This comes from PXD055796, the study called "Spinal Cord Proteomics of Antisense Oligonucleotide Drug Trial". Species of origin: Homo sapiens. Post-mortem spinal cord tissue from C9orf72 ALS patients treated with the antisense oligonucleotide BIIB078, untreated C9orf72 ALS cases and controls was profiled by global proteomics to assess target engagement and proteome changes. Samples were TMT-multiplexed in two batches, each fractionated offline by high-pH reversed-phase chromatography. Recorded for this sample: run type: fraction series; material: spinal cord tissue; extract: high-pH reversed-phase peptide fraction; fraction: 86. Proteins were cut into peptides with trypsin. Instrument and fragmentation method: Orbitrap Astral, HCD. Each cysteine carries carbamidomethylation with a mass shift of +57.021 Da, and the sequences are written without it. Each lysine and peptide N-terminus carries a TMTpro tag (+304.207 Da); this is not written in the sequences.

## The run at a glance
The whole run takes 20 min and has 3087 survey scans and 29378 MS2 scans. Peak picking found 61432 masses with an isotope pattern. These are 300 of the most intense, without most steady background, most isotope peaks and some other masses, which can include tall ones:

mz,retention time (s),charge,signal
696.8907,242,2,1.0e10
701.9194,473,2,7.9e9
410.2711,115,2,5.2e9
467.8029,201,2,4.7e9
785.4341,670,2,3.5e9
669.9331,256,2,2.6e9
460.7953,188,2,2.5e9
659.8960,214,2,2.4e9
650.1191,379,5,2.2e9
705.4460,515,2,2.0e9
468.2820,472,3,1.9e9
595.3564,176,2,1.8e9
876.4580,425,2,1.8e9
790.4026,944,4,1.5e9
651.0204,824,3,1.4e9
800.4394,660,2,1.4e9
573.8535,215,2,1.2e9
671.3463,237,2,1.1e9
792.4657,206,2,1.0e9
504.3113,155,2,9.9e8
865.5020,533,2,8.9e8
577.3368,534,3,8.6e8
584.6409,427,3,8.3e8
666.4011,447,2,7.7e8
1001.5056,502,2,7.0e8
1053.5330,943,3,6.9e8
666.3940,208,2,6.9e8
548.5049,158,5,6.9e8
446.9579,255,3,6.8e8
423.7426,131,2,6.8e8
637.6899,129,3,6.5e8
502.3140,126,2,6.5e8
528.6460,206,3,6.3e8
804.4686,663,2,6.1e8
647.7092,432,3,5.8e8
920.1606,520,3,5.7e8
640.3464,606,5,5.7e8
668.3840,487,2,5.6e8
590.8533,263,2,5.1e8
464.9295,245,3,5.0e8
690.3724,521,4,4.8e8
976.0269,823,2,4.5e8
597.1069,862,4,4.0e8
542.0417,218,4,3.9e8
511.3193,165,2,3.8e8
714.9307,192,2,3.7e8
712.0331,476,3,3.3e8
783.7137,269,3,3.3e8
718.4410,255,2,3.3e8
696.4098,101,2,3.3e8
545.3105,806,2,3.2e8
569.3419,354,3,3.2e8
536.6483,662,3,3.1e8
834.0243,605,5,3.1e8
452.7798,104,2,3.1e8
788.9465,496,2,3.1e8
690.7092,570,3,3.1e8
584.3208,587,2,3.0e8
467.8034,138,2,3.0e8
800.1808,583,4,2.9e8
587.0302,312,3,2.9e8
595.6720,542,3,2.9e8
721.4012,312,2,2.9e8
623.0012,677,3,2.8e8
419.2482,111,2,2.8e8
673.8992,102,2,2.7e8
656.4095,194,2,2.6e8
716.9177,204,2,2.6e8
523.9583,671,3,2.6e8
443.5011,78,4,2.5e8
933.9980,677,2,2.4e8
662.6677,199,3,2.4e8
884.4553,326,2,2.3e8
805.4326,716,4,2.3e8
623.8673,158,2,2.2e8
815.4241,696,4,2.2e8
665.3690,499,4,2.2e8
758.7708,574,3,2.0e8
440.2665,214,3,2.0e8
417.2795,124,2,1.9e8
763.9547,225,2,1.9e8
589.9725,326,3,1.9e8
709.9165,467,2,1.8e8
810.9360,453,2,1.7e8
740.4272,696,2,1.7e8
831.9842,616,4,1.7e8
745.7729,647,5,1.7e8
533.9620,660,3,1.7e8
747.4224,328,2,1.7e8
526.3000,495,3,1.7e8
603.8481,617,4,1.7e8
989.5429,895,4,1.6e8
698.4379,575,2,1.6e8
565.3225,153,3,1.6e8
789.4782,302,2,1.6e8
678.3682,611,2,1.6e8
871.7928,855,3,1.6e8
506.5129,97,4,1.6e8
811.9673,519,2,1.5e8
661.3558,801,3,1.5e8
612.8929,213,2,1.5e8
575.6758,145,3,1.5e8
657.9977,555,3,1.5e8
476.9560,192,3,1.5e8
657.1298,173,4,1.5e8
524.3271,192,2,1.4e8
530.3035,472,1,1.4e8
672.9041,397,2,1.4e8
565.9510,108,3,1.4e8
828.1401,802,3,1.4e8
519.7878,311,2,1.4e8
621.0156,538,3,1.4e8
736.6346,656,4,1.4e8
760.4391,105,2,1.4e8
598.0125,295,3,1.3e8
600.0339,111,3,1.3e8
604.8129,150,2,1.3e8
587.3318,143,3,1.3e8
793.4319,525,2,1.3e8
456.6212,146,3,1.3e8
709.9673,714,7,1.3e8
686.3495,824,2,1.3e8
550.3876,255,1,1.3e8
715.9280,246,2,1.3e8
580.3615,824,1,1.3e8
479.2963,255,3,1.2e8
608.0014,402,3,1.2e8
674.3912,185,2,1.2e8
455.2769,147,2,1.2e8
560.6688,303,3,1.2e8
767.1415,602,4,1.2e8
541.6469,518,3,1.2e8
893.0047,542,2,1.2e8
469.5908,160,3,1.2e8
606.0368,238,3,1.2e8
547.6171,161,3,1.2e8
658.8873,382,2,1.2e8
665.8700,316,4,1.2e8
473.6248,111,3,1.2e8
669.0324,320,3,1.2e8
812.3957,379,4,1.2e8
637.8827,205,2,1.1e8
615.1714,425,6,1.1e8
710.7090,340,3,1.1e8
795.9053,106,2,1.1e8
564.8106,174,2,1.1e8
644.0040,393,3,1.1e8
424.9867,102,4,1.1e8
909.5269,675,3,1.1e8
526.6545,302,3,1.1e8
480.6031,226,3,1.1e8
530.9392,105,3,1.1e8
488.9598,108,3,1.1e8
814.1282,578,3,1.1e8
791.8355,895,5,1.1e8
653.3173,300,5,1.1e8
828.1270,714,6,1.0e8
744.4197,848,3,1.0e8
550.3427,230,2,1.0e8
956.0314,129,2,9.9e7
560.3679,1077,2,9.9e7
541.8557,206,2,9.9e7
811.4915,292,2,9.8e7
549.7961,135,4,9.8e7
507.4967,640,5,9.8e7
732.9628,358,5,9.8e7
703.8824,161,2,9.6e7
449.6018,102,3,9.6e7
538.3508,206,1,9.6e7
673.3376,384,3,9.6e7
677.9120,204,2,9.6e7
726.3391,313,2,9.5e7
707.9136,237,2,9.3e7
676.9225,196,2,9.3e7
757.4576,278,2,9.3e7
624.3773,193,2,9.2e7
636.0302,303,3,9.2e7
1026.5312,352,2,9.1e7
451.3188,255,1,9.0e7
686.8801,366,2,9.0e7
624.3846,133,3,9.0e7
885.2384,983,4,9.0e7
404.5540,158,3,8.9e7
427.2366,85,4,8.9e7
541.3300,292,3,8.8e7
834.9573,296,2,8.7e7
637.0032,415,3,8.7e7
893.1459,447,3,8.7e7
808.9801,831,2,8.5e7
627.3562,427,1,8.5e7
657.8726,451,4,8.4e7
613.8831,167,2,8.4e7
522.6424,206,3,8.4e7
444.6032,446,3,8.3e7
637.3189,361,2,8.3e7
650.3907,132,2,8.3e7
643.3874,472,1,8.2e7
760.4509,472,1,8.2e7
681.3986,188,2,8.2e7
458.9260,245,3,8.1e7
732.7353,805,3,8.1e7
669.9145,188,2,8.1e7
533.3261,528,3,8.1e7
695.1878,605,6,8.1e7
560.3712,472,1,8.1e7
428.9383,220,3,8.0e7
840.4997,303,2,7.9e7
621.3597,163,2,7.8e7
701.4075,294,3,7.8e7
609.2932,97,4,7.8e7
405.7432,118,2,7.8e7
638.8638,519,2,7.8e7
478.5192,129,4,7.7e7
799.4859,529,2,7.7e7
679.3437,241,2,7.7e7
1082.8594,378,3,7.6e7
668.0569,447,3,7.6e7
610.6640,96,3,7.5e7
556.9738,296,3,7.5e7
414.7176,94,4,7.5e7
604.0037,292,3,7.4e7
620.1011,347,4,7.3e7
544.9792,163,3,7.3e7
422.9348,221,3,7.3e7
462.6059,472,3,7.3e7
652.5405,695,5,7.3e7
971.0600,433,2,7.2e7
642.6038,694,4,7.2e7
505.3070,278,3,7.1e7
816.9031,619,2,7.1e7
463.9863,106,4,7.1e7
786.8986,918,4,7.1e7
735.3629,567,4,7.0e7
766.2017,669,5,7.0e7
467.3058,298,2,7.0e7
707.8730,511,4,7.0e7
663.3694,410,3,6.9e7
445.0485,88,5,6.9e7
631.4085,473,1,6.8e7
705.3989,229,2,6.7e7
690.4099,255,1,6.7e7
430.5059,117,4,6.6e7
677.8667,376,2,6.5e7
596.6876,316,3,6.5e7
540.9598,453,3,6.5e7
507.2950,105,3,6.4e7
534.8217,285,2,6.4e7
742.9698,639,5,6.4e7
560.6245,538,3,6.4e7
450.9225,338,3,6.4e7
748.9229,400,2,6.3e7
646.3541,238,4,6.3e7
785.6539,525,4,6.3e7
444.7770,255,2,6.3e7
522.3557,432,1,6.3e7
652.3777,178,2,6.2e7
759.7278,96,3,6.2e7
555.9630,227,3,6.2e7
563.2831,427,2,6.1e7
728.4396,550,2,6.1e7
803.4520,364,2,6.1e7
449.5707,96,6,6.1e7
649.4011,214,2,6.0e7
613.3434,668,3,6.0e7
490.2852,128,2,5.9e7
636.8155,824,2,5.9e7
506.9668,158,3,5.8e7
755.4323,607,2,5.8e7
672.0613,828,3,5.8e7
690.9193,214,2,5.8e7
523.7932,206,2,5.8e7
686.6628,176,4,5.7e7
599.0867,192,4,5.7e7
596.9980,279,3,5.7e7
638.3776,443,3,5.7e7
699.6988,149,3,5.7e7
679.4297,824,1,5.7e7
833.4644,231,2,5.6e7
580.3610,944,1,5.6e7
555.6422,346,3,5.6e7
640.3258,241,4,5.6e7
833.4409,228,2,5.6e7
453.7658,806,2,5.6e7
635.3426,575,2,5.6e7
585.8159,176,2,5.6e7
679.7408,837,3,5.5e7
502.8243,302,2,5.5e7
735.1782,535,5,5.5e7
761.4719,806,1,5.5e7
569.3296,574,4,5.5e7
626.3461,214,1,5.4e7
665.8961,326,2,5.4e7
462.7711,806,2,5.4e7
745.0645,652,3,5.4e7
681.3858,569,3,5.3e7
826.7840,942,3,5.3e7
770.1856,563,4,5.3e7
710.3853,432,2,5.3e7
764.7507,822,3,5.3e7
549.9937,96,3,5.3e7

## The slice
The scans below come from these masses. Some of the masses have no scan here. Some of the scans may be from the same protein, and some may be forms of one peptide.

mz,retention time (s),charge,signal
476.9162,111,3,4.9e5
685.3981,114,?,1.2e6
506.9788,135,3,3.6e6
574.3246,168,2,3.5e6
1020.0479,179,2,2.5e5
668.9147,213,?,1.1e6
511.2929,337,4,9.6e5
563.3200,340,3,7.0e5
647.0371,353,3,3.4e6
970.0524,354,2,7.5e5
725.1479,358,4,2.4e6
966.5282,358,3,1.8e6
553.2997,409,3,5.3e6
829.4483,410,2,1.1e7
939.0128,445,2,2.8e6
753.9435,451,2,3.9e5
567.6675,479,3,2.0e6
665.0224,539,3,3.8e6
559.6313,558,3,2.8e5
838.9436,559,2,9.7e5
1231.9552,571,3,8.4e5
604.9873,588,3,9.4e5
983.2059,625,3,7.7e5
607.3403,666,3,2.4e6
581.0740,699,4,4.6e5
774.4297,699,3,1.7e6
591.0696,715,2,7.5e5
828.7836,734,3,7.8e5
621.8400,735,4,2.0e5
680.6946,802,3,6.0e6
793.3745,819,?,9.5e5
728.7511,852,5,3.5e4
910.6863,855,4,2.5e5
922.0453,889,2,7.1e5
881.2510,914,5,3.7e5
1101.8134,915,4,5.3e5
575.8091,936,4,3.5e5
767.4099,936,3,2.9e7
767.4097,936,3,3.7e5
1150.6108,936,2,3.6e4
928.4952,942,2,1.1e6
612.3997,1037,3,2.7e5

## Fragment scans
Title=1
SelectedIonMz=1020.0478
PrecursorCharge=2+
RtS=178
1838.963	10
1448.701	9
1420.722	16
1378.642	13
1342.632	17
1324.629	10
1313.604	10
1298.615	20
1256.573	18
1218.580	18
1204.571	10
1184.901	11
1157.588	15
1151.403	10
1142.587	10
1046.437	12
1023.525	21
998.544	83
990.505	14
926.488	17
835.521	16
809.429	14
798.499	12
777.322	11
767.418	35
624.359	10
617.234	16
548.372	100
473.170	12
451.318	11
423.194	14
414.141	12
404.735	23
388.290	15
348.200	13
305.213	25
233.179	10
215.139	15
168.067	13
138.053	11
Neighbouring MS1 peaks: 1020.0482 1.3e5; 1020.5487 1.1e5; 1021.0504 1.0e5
Matched peaks: none
Top candidate: no reliable match

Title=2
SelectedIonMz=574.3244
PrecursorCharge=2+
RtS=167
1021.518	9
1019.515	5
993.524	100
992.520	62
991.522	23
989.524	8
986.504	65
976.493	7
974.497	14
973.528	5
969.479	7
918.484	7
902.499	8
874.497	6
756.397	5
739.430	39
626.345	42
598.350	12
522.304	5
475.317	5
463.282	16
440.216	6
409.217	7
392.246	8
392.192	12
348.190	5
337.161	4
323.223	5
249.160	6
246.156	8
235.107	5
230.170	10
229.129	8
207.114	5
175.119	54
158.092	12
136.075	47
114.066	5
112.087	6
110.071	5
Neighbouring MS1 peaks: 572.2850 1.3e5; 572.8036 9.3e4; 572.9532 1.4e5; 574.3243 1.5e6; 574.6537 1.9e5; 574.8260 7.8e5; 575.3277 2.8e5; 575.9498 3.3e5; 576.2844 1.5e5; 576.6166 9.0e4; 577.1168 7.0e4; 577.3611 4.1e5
Matched peaks: 175.119 = y1 +R; 246.156 = y2 +A; 409.217 = y3 +Y; 522.304 = y4 +L; 756.397 = y6 +AY; 392.246 = b1 +S; 463.282 = b2 +A; 626.345 = b3 +Y; 739.430 = b4 +L; 902.499 = b5 +Y; 973.528 = b6 +A; 158.092 = y1-NH3; 229.129 = y2-NH3; 392.192 = y3-NH3; 598.350 = a3; 874.497 = a5; 207.114 = int(AY-CO); 235.107 = int(AY); 348.190 = int(AYL); 440.216 = int(YLY); 112.087 = Imm-R-NH3; 136.075 = Imm-Y
Top candidate: SAYLYAR
Assignment confidence: confident
Protein: Mimecan (OGN, P20774)

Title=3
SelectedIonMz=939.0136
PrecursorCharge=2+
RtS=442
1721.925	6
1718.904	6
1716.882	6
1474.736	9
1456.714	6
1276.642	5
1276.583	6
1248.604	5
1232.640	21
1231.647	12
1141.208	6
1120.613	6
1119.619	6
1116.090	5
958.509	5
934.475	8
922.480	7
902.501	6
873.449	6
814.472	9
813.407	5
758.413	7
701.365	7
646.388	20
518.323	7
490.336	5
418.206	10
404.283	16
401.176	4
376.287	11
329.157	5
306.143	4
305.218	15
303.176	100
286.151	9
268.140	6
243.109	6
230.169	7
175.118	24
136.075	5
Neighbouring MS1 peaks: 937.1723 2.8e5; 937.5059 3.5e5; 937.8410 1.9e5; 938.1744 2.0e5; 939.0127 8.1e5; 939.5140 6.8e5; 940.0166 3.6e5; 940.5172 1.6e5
Matched peaks: 175.118 = y1 +R; 303.176 = y3 +GA; 418.206 = y4 +N(+0.98); 758.413 = y7 +VQL; 1231.647 = y12; 404.283 = b1 +V; 518.323 = b2 +N; 646.388 = b3 +Q; 814.472 = b5 +PA; 1119.619 = b8 +SFA; 286.151 = y3-NH3; 401.176 = y4-NH3; 1456.714 = y14-NH3; 376.287 = a1; 490.336 = a2; 243.109 = int(NQ); 306.143 = int(ASF); 1120.613 = b8 isotope
Top candidate: VNQPASFAVQLN(+0.98)GAR
Assignment confidence: confident
Protein: Filamin-C (FLNC, Q14315)

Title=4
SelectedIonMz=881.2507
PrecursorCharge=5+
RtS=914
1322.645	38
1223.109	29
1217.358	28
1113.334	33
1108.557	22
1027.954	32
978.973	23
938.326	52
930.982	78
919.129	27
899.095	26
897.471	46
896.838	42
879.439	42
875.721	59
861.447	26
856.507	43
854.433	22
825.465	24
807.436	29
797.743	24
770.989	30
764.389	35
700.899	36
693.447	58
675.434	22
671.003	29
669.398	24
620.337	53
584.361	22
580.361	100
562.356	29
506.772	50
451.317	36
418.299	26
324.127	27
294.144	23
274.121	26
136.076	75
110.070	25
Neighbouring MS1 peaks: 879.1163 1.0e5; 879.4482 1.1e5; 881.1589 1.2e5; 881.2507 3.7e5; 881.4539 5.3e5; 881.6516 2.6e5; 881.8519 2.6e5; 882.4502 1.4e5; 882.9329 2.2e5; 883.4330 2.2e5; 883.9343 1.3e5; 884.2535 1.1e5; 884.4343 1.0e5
Matched peaks: 451.317 = y1 +K; 580.361 = y2 +E; 693.447 = y3 +L; 856.507 = y4 +Y; 418.299 = b1 +L; 930.982 = b14++; 1108.557 = b18++; 562.356 = y2-H2O; 675.434 = y3-H2O; 620.337 = y7-H2O++; 324.127 = int(HAD); 110.070 = Imm-H; 136.076 = Imm-Y
Top candidate: LITGCYNILANHADPNSGLDESILEECLQYLEK selected as M+1
Assignment confidence: tentative
Protein: E3 ubiquitin-protein ligase UBR4 (UBR4, Q5T4S7), if the peptide is right

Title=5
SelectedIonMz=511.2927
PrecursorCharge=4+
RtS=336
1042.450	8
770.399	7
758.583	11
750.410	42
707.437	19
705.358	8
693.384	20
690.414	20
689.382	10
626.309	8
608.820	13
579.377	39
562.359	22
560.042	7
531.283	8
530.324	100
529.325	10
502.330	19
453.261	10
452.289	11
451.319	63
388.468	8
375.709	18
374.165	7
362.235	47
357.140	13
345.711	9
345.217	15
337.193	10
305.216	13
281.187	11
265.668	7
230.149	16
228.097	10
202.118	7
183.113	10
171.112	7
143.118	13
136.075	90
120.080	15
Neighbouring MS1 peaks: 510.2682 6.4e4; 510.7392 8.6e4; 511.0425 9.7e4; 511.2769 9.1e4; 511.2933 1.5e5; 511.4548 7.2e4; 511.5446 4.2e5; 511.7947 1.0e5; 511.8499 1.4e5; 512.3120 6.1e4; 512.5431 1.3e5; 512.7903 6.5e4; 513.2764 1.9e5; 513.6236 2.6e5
Matched peaks: 451.319 = y1 +K; 579.377 = y2 +Q; 362.235 = b1 +G; 530.324 = b3 +PA; 693.384 = b4 +Y; 750.410 = b5 +G; 690.414 = y3-H2O; 502.330 = a3; 143.118 = int(GL-CO); 171.112 = int(GL); 136.075 = Imm-Y; 305.216 = intact tag
Top candidate: GPAYGLSREVQ(+0.98)QK
Assignment confidence: tentative
Alternatives: GPAYGLSREVQQK selected as M+1 (tentative)
The extra dalton could be deamidation or an isotope peak.
Protein: Transgelin-2 (TAGLN2, P37802)

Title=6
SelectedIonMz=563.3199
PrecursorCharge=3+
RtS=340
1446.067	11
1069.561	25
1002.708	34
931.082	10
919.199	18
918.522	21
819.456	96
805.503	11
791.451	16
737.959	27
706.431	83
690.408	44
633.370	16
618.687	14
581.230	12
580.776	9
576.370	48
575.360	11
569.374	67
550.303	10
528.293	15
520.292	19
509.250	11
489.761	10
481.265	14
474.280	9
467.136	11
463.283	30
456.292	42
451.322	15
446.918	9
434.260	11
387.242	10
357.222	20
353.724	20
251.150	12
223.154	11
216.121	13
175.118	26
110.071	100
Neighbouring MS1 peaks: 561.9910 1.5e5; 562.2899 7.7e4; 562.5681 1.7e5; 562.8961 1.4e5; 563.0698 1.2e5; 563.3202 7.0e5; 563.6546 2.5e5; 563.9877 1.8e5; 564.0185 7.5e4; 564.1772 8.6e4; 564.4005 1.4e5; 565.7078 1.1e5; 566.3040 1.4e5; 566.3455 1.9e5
Matched peaks: 175.118 = y1 +R; 520.292 = y4 +VVM(+15.99); 633.370 = y5 +L; 463.283 = b2 +SA; 576.370 = b3 +L; 690.408 = b4 +N; 819.456 = b5 +E; 918.522 = b6 +V; 528.293 = b7++ +H; 357.222 = y3-CH4SO; 456.292 = y4-CH4SO; 569.374 = y5-CH4SO; 706.431 = y6-CH4SO; 805.503 = y7-CH4SO; 223.154 = int(HL-CO); 251.150 = int(HL); 110.071 = Imm-H
Top candidate: SALNEVHLVVM(+15.99)R
Assignment confidence: confident
Protein: E3 ubiquitin-protein ligase UBR4 (UBR4, Q5T4S7)

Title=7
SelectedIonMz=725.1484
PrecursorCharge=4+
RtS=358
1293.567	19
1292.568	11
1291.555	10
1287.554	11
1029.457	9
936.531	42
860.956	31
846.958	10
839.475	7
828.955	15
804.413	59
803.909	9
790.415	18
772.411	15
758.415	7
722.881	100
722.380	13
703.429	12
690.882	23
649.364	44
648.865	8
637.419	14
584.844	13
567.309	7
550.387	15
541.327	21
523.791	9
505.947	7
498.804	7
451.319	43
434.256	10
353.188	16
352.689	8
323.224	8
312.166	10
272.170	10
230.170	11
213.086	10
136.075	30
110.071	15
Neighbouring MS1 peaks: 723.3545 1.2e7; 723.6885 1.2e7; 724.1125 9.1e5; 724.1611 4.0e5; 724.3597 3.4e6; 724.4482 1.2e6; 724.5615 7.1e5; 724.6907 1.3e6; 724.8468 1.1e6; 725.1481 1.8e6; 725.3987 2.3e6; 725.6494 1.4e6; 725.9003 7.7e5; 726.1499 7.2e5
Matched peaks: 451.319 = y1 +K; 550.387 = y2 +V; 637.419 = y3 +S; 839.475 = y5 +DS; 936.531 = y6 +P; 541.327 = b5++; 584.844 = b6++ +S; 649.364 = b7++ +E; 722.881 = b8++ +M(+15.99); 804.413 = b9++ +Y; 860.956 = b10++ +L; 523.791 = y7-H2O++; 213.086 = int(PD); 136.075 = Imm-Y
Top candidate: KGGETSEM(+15.99)YLIQPDSSVK
Assignment confidence: confident
Protein: Fibrinogen beta chain (FGB, P02675)

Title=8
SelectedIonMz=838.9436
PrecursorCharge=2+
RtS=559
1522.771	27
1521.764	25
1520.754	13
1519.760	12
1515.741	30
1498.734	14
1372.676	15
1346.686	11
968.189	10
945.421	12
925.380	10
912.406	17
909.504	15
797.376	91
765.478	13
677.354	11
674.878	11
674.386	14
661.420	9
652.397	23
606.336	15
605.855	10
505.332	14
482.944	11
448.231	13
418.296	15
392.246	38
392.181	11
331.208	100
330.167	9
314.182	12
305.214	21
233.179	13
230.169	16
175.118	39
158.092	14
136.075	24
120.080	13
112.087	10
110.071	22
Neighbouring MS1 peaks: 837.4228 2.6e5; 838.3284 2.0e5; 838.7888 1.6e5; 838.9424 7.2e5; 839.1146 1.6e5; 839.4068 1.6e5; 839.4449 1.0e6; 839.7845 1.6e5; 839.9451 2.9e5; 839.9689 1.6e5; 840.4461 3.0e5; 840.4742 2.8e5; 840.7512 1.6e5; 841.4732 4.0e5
Matched peaks: 175.118 = y1 +R; 331.208 = y3 +VG; 797.376 = y7; 912.406 = y8 +D; 392.246 = b1 +S; 505.332 = b2 +L; 652.397 = b3 +F; 765.478 = b4 +I; 1346.686 = b9; 158.092 = y1-NH3; 314.182 = y3-NH3; 330.167 = int(IDT); 112.087 = Imm-R-NH3; 120.080 = Imm-F; 136.075 = Imm-Y; 305.214 = intact tag
Top candidate: SLFIDTYSDVGR
Assignment confidence: confident
Protein: F-box only protein 3 (FBXO3, Q9UK99)

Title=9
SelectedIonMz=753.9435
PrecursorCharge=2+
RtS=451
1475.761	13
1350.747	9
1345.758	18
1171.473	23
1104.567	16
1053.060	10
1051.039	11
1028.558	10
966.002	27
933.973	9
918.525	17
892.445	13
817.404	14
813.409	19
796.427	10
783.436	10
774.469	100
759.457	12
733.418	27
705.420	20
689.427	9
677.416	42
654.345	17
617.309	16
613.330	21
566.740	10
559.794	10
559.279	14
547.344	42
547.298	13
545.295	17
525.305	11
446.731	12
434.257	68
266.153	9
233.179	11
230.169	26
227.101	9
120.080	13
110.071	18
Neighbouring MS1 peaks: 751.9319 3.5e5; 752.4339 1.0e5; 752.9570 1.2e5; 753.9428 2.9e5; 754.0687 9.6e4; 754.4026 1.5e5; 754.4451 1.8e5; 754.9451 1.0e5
Matched peaks: 677.416 = y3 +PEK; 774.469 = y4 +P; 434.257 = b1 +E; 547.344 = b2 +L; 733.418 = b3 +W; 705.420 = a3
Top candidate: ELWPPEK
Assignment confidence: fairly confident
Protein: Protein PET100 homolog, mitochondrial (PET100, P0DJ07)

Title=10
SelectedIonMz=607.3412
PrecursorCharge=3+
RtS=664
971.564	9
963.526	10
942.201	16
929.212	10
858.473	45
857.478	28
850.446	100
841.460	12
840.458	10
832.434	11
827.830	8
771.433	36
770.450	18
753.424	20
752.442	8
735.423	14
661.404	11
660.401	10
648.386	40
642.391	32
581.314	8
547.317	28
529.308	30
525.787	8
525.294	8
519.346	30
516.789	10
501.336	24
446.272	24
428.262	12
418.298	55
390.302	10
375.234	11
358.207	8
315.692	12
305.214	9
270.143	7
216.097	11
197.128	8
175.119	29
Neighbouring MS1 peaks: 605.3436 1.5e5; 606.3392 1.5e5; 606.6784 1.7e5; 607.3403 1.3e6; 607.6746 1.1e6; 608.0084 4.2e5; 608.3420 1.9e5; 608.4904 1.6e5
Matched peaks: none
Top candidate: unknown

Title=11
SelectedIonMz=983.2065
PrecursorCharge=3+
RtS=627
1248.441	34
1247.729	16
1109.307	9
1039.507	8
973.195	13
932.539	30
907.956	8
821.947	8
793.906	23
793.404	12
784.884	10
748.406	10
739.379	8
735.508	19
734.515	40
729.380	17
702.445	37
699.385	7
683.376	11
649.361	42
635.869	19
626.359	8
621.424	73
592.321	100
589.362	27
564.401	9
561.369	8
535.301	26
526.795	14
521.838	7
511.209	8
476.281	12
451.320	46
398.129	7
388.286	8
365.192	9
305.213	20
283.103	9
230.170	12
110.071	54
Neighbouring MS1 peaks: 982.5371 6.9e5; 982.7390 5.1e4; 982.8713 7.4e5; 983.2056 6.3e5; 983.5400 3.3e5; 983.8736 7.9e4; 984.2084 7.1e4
Matched peaks: none
Top candidate: not identified

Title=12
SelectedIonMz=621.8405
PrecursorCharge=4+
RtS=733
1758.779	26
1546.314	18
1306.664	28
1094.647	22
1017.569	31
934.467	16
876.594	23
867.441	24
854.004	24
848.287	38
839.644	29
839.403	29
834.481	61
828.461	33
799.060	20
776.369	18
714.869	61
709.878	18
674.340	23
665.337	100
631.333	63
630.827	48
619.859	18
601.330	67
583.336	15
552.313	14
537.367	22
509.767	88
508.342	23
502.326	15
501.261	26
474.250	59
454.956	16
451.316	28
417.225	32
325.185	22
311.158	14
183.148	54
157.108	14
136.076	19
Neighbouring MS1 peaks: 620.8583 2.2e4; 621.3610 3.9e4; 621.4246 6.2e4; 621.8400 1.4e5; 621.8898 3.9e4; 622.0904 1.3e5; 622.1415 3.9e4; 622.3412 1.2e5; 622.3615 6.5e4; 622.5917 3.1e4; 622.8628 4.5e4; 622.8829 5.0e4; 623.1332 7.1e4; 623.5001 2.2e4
Matched peaks: 601.330 = y5; 828.461 = y7 +NL; 417.225 = b4++; 474.250 = b5++ +N; 509.767 = b6++ +A; 630.827 = b8++ +LE; 674.340 = b9++ +S; 157.108 = y1-H2O; 501.261 = b6-NH3++; 665.337 = b9-H2O++; 714.869 = b10-H2O++; 325.185 = int(PLN); 136.076 = Imm-Y; 631.333 = b8++ isotope
Top candidate: YLDHNALESVPLNLPESLR
Assignment confidence: fairly confident
Protein: Mimecan (OGN, P20774)

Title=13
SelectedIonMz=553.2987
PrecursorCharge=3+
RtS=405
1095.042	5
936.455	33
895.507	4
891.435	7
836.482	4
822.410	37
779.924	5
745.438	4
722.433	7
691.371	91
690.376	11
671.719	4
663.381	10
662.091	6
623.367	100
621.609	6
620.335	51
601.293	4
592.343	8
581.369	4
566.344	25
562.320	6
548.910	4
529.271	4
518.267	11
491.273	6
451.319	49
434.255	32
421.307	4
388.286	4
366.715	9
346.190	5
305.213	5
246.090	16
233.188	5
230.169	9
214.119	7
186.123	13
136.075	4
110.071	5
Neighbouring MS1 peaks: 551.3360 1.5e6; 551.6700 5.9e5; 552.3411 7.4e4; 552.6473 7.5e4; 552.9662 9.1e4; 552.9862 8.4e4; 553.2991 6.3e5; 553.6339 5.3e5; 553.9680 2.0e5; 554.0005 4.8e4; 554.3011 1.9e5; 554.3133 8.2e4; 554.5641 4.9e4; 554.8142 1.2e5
Matched peaks: 451.319 = y1 +K; 566.344 = y2 +D; 623.367 = y3 +G; 722.433 = y4 +V; 836.482 = y5 +N; 434.255 = b1 +E; 620.335 = b2 +W; 691.371 = b3 +A; 822.410 = b4 +M; 936.455 = b5 +N; 592.343 = a2; 663.381 = a3; 186.123 = int(NV-CO); 214.119 = int(NV); 246.090 = int(MN); 305.213 = intact tag
Top candidate: EWAMNVGDK
Assignment confidence: confident
Protein: Catechol O-methyltransferase (COMT, P21964)

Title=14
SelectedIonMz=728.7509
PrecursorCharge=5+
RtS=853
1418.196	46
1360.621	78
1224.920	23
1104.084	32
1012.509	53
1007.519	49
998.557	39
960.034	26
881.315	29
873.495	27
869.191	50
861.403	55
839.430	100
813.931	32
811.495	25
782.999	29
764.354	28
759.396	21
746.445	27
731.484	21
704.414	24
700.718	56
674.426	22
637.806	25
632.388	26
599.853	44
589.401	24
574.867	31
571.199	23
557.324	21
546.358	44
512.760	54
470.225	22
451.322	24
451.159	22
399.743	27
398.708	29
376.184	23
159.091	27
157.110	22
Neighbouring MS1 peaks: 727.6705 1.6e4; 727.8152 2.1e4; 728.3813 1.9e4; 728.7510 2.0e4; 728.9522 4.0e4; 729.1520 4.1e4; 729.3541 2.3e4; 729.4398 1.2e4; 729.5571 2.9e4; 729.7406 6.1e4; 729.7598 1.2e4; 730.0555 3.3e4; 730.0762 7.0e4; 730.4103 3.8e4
Matched peaks: 512.760 = y9++; 546.358 = b3 +ALG; 157.110 = y1-H2O; 398.708 = y7-NH3++; 159.091 = Imm-W
Top candidate: ALGALVDNCAPGLCPDWEAWDPNQPVENAR
Assignment confidence: tentative
Protein: Filamin-C (FLNC, Q14315), if the peptide is right

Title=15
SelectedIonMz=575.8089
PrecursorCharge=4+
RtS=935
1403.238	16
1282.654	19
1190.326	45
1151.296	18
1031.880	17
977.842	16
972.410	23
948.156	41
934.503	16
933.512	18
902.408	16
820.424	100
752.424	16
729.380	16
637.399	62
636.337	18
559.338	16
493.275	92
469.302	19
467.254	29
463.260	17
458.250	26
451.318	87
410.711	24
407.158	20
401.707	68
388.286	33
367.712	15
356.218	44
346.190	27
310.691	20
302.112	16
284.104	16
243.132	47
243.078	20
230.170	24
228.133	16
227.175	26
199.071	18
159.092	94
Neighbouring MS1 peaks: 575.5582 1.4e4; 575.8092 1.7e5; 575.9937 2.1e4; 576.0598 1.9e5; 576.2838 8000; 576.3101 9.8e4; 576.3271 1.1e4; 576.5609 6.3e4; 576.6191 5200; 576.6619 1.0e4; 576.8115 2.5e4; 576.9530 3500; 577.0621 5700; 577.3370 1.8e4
Matched peaks: 451.318 = y1 +K; 637.399 = y2 +W; 752.424 = y3 +D; 493.275 = b2 +MG; 820.424 = b5 +PTE; 933.512 = b6 +L; 310.691 = y2-NH3++; 367.712 = y3-H2O++; 356.218 = int(ELL); 469.302 = int(ELLI); 159.092 = Imm-W
Top candidate: MGPTELLIEMEDWK
Assignment confidence: fairly confident
Protein: Fibrinogen beta chain (FGB, P02675)

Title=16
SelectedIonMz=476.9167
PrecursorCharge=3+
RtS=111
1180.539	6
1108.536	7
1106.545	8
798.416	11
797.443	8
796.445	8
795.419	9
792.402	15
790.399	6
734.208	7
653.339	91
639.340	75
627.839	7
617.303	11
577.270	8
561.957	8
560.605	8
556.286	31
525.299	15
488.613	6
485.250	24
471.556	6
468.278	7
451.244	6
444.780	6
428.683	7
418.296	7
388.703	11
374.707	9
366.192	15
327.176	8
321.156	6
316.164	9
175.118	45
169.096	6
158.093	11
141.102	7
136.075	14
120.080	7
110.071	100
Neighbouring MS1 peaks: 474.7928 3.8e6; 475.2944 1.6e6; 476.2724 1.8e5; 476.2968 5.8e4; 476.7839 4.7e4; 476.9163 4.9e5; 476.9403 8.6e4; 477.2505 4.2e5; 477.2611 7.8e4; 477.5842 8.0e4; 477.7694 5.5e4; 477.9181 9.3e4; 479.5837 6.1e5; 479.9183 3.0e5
Matched peaks: 175.118 = y1 +R; 485.250 = y3 +FY; 556.286 = y4 +A; 653.339 = y5 +P; 327.176 = y5++; 790.399 = y6 +H; 468.278 = b1 +Y; 525.299 = b2 +G; 639.340 = b3 +N; 388.703 = b4++ +H; 158.093 = y1-NH3; 321.156 = y2-NH3; 141.102 = int(PA-CO); 169.096 = int(PA); 316.164 = int(PAF); 110.071 = Imm-H; 120.080 = Imm-F; 136.075 = Imm-Y
Top candidate: YGNHPAFYR
Assignment confidence: confident
Protein: Glycoprotein endo-alpha-1,2-mannosidase (MANEA, Q5SRI9)

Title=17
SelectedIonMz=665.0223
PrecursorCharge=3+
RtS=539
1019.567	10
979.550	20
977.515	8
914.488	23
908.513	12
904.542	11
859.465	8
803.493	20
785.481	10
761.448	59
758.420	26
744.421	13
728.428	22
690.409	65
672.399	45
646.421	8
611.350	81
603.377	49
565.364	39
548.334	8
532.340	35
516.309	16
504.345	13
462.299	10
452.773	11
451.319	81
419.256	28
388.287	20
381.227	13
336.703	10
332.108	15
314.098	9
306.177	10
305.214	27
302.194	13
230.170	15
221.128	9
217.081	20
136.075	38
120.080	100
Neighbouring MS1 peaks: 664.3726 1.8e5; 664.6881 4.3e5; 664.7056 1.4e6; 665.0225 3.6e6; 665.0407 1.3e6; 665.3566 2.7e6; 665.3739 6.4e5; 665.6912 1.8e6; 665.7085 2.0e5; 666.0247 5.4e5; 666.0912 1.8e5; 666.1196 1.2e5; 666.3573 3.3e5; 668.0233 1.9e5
Matched peaks: 451.319 = y1 +K; 611.350 = y2 +C; 306.177 = y2++; 758.420 = y3 +F; 859.465 = y4 +T; 419.256 = b1 +N; 532.340 = b2 +I; 603.377 = b3 +A; 690.409 = b4 +S; 803.493 = b5 +I; 904.542 = b6 +T; 1019.567 = b7 +D; 672.399 = b4-H2O; 785.481 = b5-H2O; 504.345 = a2; 217.081 = int(TD); 314.098 = int(TDD-H2O); 332.108 = int(TDD); 120.080 = Imm-F; 305.214 = intact tag
Top candidate: NIASITDDTFCK
Assignment confidence: confident
Protein: Mimecan (OGN, P20774)

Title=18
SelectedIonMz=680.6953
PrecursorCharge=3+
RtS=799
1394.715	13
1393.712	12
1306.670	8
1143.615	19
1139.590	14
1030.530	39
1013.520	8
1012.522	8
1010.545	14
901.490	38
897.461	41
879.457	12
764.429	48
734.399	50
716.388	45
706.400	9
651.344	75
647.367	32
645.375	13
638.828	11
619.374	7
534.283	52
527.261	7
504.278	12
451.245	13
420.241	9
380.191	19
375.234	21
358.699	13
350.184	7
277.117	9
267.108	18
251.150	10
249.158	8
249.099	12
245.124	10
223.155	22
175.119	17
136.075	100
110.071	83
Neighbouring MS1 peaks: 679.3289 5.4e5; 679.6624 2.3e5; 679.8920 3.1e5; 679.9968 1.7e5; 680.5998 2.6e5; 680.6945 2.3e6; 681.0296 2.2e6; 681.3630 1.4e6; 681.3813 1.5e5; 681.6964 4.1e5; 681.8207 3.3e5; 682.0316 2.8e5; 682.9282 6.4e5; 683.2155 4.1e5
Matched peaks: 175.119 = y1 +R; 375.234 = y3 +IS; 504.278 = y4 +E; 651.344 = y5 +F; 764.429 = y6 +I; 901.490 = y7 +H; 451.245 = y7++; 1030.530 = y8 +E; 1143.615 = y9 +I; 1306.670 = y10 +Y; 1393.712 = y11 +S; 420.241 = b1 +D; 534.283 = b2 +N; 647.367 = b3 +L; 734.399 = b4 +S; 897.461 = b5 +Y; 1010.545 = b6 +I; 1139.590 = b7 +E; 638.828 = b8++ +H; 245.124 = y2-NH3; 1012.522 = y8-H2O; 716.388 = b4-H2O; 879.457 = b5-H2O; 619.374 = a3; 706.400 = a4; 223.155 = int(HI-CO); 249.099 = int(EH-H2O); 251.150 = int(HI); 267.108 = int(EH); 277.117 = int(FE); 380.191 = int(IEH); 527.261 = int(EHIF); 110.071 = Imm-H; 136.075 = Imm-Y; 1013.520 = y8-H2O isotope; 1394.715 = y11 isotope
Top candidate: DNLSYIEHIFEISR
Assignment confidence: confident
Protein: Astrocytic phosphoprotein PEA-15 (PEA15, Q15121)

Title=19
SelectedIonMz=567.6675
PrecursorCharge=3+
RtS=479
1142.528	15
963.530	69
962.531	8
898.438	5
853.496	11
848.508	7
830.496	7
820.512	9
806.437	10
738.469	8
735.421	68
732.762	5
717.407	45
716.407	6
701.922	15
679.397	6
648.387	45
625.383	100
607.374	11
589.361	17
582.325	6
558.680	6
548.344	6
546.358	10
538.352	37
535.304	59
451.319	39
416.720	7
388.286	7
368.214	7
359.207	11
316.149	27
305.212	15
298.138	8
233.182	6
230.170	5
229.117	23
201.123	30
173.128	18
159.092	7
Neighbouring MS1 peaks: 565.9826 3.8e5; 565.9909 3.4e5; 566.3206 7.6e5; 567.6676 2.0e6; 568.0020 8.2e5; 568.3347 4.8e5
Matched peaks: 451.319 = y1 +K; 538.352 = y2 +S; 625.383 = y3 +S; 738.469 = y4 +I; 853.496 = y5 +D; 535.304 = b2 +TE; 648.387 = b3 +L; 735.421 = b4 +S; 848.508 = b5 +I; 963.530 = b6 +D; 607.374 = y3-H2O; 717.407 = b4-H2O; 830.496 = b5-H2O; 820.512 = a5; 173.128 = int(LS-CO); 201.123 = int(LS); 229.117 = int(ID); 298.138 = int(SID-H2O); 316.149 = int(SID); 305.212 = intact tag
Top candidate: TELSIDISSK
Assignment confidence: confident
Protein: Septin-9 (SEPTIN9, Q9UHD8)

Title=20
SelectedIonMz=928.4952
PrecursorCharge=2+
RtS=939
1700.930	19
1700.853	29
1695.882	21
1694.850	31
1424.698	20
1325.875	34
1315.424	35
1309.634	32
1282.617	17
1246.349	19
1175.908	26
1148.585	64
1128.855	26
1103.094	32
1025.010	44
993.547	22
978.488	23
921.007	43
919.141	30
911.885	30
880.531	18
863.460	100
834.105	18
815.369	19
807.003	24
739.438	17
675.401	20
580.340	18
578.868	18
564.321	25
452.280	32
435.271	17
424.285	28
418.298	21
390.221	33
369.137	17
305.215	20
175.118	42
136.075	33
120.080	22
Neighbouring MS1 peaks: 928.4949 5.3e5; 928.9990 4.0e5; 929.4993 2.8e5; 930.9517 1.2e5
Matched peaks: 175.118 = y1 +R; 435.271 = y3 +FL; 564.321 = y4 +E; 863.460 = y7 +AVE; 978.488 = y8 +D; 1148.585 = y10 +AV; 452.280 = b1 +F; 580.340 = b2 +Q; 993.547 = b6; 424.285 = a1; 120.080 = Imm-F; 305.215 = intact tag
Top candidate: FQQAVDAVEEFLR
Assignment confidence: confident
Protein: Cytokine-like nuclear factor N-PAC (GLYR1, Q49A26)

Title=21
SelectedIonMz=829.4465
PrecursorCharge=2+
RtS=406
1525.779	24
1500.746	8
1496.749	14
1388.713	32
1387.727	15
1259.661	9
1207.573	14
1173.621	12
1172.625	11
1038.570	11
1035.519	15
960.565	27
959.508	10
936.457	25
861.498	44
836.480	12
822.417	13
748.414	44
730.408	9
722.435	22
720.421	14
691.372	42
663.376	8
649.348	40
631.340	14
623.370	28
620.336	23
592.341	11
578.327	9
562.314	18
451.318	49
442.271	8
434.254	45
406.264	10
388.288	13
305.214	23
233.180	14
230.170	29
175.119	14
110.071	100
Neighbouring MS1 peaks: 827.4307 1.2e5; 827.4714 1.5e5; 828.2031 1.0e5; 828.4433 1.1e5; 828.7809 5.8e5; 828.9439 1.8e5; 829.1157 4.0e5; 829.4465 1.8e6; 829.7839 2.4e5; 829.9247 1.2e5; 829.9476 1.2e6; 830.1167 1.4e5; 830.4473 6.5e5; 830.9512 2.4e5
The same neutral mass as scan 13, in a different charge state and at about the same time. The peaks in common include scan 13's b2, b3, b4, b5, y1, y3, y4 and y5.
Matched peaks: 451.318 = y1 +K; 623.370 = y3 +GD; 722.435 = y4 +V; 836.480 = y5 +N; 1038.570 = y7 +AM; 434.254 = b1 +E; 620.336 = b2 +W; 691.372 = b3 +A; 822.417 = b4 +M; 936.457 = b5 +N; 1035.519 = b6 +V; 1207.573 = b8 +GD; 406.264 = a1; 592.341 = a2; 663.376 = a3; 305.214 = intact tag
Top candidate: EWAMNVGDK
Assignment confidence: confident
Protein: Catechol O-methyltransferase (COMT, P21964)
Another precursor seems to contribute: AGESVLVHGASGGVGLAACQIAR [z=3] - 175.119 = y1; 562.314 = b3; 649.348 = b4; 748.414 = b5; 861.498 = b6; 959.508 = y9; 960.565 = b7; 1172.625 = y12

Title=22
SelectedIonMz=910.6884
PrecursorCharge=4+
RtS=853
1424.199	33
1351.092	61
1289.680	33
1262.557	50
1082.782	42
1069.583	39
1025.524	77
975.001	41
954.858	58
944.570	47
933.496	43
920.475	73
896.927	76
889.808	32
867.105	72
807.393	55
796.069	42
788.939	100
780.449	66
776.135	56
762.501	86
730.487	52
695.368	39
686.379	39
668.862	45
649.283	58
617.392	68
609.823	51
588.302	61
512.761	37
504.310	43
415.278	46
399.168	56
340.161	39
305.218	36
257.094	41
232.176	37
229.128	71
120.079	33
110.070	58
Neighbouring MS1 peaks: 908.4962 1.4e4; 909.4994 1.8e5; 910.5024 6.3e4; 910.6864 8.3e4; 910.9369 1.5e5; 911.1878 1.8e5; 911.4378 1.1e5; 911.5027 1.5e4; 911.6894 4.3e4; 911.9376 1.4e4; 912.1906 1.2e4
Matched peaks: 588.302 = y5; 512.761 = y9++; 617.392 = b4; 944.570 = b7 +LVD; 1289.680 = b10 +NCA; 229.128 = y2-NH3
Top candidate: ALGALVDNCAPGLCPDWEAWDPNQPVENAR
Assignment confidence: tentative
Protein: Filamin-C (FLNC, Q14315), if the peptide is right

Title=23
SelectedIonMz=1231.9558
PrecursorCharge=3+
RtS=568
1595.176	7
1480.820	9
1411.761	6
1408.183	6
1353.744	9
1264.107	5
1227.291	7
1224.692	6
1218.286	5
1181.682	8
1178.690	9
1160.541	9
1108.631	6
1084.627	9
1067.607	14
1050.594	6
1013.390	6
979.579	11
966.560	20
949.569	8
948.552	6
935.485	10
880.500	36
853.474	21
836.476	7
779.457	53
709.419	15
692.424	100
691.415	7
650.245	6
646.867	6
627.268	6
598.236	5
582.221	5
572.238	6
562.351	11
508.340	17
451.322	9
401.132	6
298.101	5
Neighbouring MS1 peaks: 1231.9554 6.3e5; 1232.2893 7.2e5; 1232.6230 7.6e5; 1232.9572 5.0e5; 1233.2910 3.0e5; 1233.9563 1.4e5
Matched peaks: 451.322 = y1 +K; 508.340 = y2 +G; 692.424 = y4 +PS; 779.457 = y5 +S; 880.500 = y6 +T; 979.579 = y7 +V; 1108.631 = y8 +Q(+0.98); 1411.761 = y11 +MTA; 562.351 = b3 +LGS; 709.419 = b4 +F; 853.474 = b6 +GS; 966.560 = b7 +I; 1067.607 = b8 +T; 691.415 = b4-H2O; 948.552 = b7-H2O
Top candidate: LGSFGSITRQQEGEASSQDMTAQ(+0.98)VTSPSGK
Assignment confidence: tentative
Alternatives: LGSFGSITRQQ(+0.98)EGEASSQDMTAQVTSPSGK (doubtful); LGSFGSITRQ(+0.98)QEGEASSQDMTAQVTSPSGK (doubtful); LGSFGSITRQQEGEASSQ(+0.98)DMTAQVTSPSGK (doubtful)
Protein: Filamin-C (FLNC, Q14315)

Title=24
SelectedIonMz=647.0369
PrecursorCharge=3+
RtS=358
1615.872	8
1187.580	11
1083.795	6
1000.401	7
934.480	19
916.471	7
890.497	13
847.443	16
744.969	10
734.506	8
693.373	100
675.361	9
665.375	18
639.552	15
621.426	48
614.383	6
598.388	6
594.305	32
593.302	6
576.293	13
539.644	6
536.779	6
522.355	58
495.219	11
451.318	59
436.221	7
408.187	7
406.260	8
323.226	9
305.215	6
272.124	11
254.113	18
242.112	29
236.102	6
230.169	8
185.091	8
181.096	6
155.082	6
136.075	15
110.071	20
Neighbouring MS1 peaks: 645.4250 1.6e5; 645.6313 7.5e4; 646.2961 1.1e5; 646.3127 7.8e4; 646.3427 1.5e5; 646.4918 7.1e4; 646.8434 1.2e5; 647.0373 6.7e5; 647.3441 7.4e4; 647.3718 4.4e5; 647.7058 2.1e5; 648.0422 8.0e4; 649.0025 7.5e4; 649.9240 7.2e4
Matched peaks: 451.318 = y1 +K; 522.355 = y2 +A; 621.426 = y3 +V; 734.506 = y4 +I; 594.305 = b3 +DSS; 693.373 = b4 +V; 847.443 = b6 +PG; 934.480 = b7 +S; 576.293 = b3-H2O; 675.361 = b4-H2O; 916.471 = b7-H2O; 1187.580 = b10-H2O; 665.375 = a4; 155.082 = int(PG); 185.091 = int(SP); 242.112 = int(PGS); 254.113 = int(SPS-H2O); 272.124 = int(SPS); 305.215 = intact tag
Top candidate: DSSVPGSPSSIVAK
Assignment confidence: confident
Protein: Dematin (DMTN, Q08495)

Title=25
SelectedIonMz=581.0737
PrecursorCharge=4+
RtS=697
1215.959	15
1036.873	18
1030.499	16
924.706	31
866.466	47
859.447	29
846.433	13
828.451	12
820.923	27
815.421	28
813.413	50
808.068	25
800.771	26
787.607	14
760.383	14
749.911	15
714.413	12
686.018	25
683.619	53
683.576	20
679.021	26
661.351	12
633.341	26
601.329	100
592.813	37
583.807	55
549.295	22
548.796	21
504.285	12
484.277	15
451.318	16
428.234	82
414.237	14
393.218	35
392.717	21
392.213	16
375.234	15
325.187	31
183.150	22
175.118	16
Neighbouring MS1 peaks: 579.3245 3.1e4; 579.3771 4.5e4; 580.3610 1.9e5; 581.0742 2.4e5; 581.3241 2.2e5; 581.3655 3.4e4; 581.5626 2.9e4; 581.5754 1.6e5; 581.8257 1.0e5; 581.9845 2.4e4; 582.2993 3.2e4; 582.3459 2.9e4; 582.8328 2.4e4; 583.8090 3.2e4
Relative to scan 12, this peptide measures about 163.07 Da lighter. The peaks in common include that scan's y5 and y7. Shifted by that mass, divided by the ion's charge: scan 12's b5++ to 392.717 (b4++ here), b6++ to 428.234 (b5++ here), b8++ to 549.295 (b7++ here), b9++ to 592.813 (b8++ here).
Matched peaks: 175.118 = y1 +R; 375.234 = y3 +SL; 601.329 = y5 +PE; 714.413 = y6 +L; 828.451 = y7 +N; 392.717 = b4++; 428.234 = b5++ +A; 549.295 = b7++ +LE; 592.813 = b8++ +S; 583.807 = b8-H2O++; 633.341 = b9-H2O++; 325.187 = int(PLN)
Top candidate: LDHNALESVPLNLPESLR
Assignment confidence: confident
Protein: Mimecan (OGN, P20774)

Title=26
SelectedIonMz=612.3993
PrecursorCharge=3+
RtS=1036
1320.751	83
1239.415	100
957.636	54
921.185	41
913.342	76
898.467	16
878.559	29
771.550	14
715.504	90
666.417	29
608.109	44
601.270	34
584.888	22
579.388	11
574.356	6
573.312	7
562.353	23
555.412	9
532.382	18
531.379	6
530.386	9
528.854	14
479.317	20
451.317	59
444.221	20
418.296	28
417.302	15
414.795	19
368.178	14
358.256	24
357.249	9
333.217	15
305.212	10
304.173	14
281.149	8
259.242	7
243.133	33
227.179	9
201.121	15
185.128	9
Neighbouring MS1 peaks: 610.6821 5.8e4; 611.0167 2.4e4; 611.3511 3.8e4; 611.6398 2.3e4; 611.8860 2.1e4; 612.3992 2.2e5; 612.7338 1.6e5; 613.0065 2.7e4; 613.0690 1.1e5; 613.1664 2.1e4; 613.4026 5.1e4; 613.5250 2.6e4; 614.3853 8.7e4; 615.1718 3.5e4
Matched peaks: 451.317 = y1 +K; 579.388 = y2 +Q; 666.417 = y3 +S; 878.559 = y5 +VL; 418.296 = b1 +L; 531.379 = b2 +I; 715.504 = b4 +AL; 957.636 = b6 +LE; 562.353 = y2-NH3; 305.212 = intact tag
Top candidate: LIALLEVLSQK
Assignment confidence: confident
Protein: Filamin-C (FLNC, Q14315) (or a close relative)

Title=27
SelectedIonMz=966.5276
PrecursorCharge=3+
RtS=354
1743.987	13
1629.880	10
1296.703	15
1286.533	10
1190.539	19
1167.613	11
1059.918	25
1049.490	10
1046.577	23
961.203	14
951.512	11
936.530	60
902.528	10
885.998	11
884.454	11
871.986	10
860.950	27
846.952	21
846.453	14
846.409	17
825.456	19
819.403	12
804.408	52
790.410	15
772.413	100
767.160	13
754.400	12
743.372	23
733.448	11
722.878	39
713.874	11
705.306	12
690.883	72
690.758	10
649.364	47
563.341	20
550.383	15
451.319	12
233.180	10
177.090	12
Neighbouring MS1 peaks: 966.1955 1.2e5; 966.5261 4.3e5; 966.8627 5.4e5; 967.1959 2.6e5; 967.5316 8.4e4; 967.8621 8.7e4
Same neutral mass as scan 7, in a different charge state and at about the same time. Shared peaks include that scan's b7++, b8++, b9++, b10++, y1, y2 and y6.
Matched peaks: 451.319 = y1 +K; 550.383 = y2 +V; 936.530 = y6; 649.364 = b7++; 722.878 = b8++ +M(+15.99); 804.408 = b9++ +Y; 860.950 = b10++ +L; 1046.577 = y7-H2O; 713.874 = b8-H2O++
Top candidate: KGGETSEM(+15.99)YLIQPDSSVK
Assignment confidence: fairly confident
Protein: Fibrinogen beta chain (FGB, P02675)

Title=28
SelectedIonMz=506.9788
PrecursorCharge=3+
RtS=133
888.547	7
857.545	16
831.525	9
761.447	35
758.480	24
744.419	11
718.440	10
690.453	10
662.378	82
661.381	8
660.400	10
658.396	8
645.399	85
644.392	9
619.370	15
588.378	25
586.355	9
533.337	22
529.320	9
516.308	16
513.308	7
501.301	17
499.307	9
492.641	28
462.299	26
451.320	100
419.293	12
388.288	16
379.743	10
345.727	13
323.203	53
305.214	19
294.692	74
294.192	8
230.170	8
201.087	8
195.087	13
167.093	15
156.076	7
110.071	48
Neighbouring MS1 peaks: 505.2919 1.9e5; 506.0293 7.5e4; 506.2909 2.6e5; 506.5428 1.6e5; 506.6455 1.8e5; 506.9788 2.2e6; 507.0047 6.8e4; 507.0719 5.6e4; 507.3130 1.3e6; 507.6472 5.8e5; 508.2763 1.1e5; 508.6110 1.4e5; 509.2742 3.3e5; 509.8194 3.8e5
Matched peaks: 451.320 = y1 +K; 588.378 = y2 +H; 294.692 = y2++; 645.399 = y3 +G; 323.203 = y3++; 758.480 = y4 +L; 379.743 = y4++; 857.545 = y5 +V; 529.320 = y7++ +AE; 462.299 = b1 +R(+0.98); 533.337 = b2 +A; 662.378 = b3 +E; 761.447 = b4 +V; 516.308 = b2-NH3; 744.419 = b4-NH3; 501.301 = prec-NH3+++; 167.093 = int(GH-CO); 195.087 = int(GH); 201.087 = int(AE); 110.071 = Imm-H; 305.214 = intact tag
Top candidate: R(+0.98)AEVLGHK
Assignment confidence: fairly confident
Protein: Septin-9 (SEPTIN9, Q9UHD8)

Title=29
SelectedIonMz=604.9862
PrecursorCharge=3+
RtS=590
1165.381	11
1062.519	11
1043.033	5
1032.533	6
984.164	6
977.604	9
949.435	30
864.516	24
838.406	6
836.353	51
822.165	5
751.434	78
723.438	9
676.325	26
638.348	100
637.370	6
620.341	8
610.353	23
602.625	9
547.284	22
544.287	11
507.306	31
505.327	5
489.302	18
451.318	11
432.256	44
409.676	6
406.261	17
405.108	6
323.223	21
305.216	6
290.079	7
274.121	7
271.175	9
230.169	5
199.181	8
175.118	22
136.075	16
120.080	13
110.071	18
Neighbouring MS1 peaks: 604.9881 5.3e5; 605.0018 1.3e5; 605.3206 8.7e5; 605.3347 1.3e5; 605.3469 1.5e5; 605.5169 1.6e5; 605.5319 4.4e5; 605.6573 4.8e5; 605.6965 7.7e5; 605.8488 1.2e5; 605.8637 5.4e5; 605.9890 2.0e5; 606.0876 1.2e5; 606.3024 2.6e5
Matched peaks: 175.118 = y1 +R; 432.256 = y4 +GSL; 547.284 = y5 +D; 676.325 = y6 +E; 836.353 = y7 +C; 949.435 = y8 +L; 1062.519 = y9 +L; 406.261 = b1 +T; 507.306 = b2 +T; 638.348 = b3 +M; 751.434 = b4 +I; 864.516 = b5 +L; 977.604 = b6 +L; 271.175 = y2-NH3; 409.676 = y7-H2O++; 489.302 = b2-H2O; 620.341 = b3-H2O; 610.353 = a3; 723.438 = a4; 274.121 = int(LC); 290.079 = int(CE); 405.108 = int(CED); 305.216 = intact tag
Top candidate: TTMILLCEDGSLR
Assignment confidence: confident
Protein: E3 ubiquitin-protein ligase UBR4 (UBR4, Q5T4S7)

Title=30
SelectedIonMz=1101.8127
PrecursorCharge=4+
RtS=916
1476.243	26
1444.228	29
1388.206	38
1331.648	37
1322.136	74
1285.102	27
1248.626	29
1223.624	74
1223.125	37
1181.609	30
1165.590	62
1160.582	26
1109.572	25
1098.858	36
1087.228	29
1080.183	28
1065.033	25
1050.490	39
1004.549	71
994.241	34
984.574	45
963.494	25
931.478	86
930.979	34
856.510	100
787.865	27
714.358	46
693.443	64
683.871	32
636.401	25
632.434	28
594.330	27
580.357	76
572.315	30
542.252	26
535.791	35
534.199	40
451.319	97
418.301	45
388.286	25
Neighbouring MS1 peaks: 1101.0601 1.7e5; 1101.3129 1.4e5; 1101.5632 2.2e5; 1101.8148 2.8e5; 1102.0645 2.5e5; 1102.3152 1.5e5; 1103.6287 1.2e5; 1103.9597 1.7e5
Matched peaks: 451.319 = y1 +K; 580.357 = y2 +E; 693.443 = y3 +L; 856.510 = y4 +Y; 984.574 = y5 +Q; 1165.590 = y17++; 418.301 = b1 +L; 632.434 = b3 +IT; 930.979 = b14++; 1109.572 = b7-NH3; 1322.136 = b22-NH3++; 931.478 = b14++ isotope
Top candidate: LITGCYNILANHADPNSGLDESILEECLQYLEK selected as M+3
Assignment confidence: leaning
Protein: E3 ubiquitin-protein ligase UBR4 (UBR4, Q5T4S7), if the peptide is right

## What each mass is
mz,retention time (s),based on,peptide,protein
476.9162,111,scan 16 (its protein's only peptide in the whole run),YGNHPAFYR,MANEA (rests on one peptide)
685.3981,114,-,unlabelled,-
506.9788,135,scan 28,R(+0.98)AEVLGHK,SEPTIN9
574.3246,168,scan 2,SAYLYAR,OGN
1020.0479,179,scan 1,unlabelled,-
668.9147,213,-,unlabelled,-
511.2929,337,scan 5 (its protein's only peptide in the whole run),GPAYGLSREVQ(+0.98)QK (uncertain),TAGLN2 (rests on one peptide)
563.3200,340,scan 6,SALNEVHLVVM(+15.99)R,UBR4
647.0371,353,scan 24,DSSVPGSPSSIVAK,DMTN
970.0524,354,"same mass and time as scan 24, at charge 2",DSSVPGSPSSIVAK,DMTN
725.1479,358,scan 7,KGGETSEM(+15.99)YLIQPDSSVK,FGB
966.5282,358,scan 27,KGGETSEM(+15.99)YLIQPDSSVK,FGB
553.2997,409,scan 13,EWAMNVGDK,COMT
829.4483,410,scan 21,EWAMNVGDK,COMT
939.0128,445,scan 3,VNQPASFAVQLN(+0.98)GAR,FLNC
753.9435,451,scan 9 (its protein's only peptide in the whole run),ELWPPEK,PET100 (rests on one peptide)
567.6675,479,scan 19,TELSIDISSK,SEPTIN9
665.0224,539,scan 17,NIASITDDTFCK,OGN
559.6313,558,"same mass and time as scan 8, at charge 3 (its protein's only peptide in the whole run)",SLFIDTYSDVGR,FBXO3 (rests on one peptide)
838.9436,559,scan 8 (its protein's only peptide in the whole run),SLFIDTYSDVGR,FBXO3 (rests on one peptide)
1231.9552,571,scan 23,LGSFGSITRQQEGEASSQDMTAQ(+0.98)VTSPSGK (uncertain),FLNC
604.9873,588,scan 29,TTMILLCEDGSLR,UBR4
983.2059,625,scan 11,unlabelled,-
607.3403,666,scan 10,unlabelled,-
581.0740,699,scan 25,LDHNALESVPLNLPESLR,OGN
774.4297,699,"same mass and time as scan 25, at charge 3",LDHNALESVPLNLPESLR,OGN
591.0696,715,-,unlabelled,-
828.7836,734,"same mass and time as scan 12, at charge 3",YLDHNALESVPLNLPESLR,OGN
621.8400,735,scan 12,YLDHNALESVPLNLPESLR,OGN
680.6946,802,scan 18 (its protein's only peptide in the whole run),DNLSYIEHIFEISR,PEA15 (rests on one peptide)
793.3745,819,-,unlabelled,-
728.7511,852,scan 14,ALGALVDNCAPGLCPDWEAWDPNQPVENAR (uncertain),"FLNC, if the peptide is right"
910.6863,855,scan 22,ALGALVDNCAPGLCPDWEAWDPNQPVENAR (uncertain),"FLNC, if the peptide is right"
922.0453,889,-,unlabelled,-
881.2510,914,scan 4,LITGCYNILANHADPNSGLDESILEECLQYLEK selected as M+1 (uncertain),"UBR4, if the peptide is right"
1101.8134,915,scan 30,LITGCYNILANHADPNSGLDESILEECLQYLEK selected as M+3 (uncertain),"UBR4, if the peptide is right"
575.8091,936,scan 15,MGPTELLIEMEDWK,FGB
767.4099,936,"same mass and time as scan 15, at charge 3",MGPTELLIEMEDWK,FGB
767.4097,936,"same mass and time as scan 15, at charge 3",MGPTELLIEMEDWK,FGB
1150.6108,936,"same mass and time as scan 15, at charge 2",MGPTELLIEMEDWK,FGB
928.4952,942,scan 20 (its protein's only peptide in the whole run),FQQAVDAVEEFLR,GLYR1 (rests on one peptide)
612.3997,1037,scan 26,LIALLEVLSQK,FLNC (or a close relative)

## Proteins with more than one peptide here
- Scans 2, 12, 17 and 25: 4 peptides of Mimecan (OGN, P20774). These scans cover residues 121-127, 219-237 and 245-256 of its 298 residues.
- Scans 3, 23 and 26: 3 peptides of Filamin-C (FLNC, Q14315). These scans cover residues 70-80, 2231-2260 and 2423-2437 of its 2725 residues. 1 of the peptides could also come from a close relative. Scans 14 and 22 may belong here too.
- Scans 6 and 29: 2 peptides of E3 ubiquitin-protein ligase UBR4 (UBR4, Q5T4S7). These scans cover residues 2228-2240 and 3046-3057 of its 5183 residues. Scans 4 and 30 may belong here too.
- Scans 7, 15 and 27: 2 peptides of Fibrinogen beta chain (FGB, P02675). These scans cover residues 247-264 and 335-348 of its 491 residues.
- Scans 19 and 28: 2 peptides of Septin-9 (SEPTIN9, Q9UHD8). These scans cover residues 108-117 and 134-141 of its 586 residues.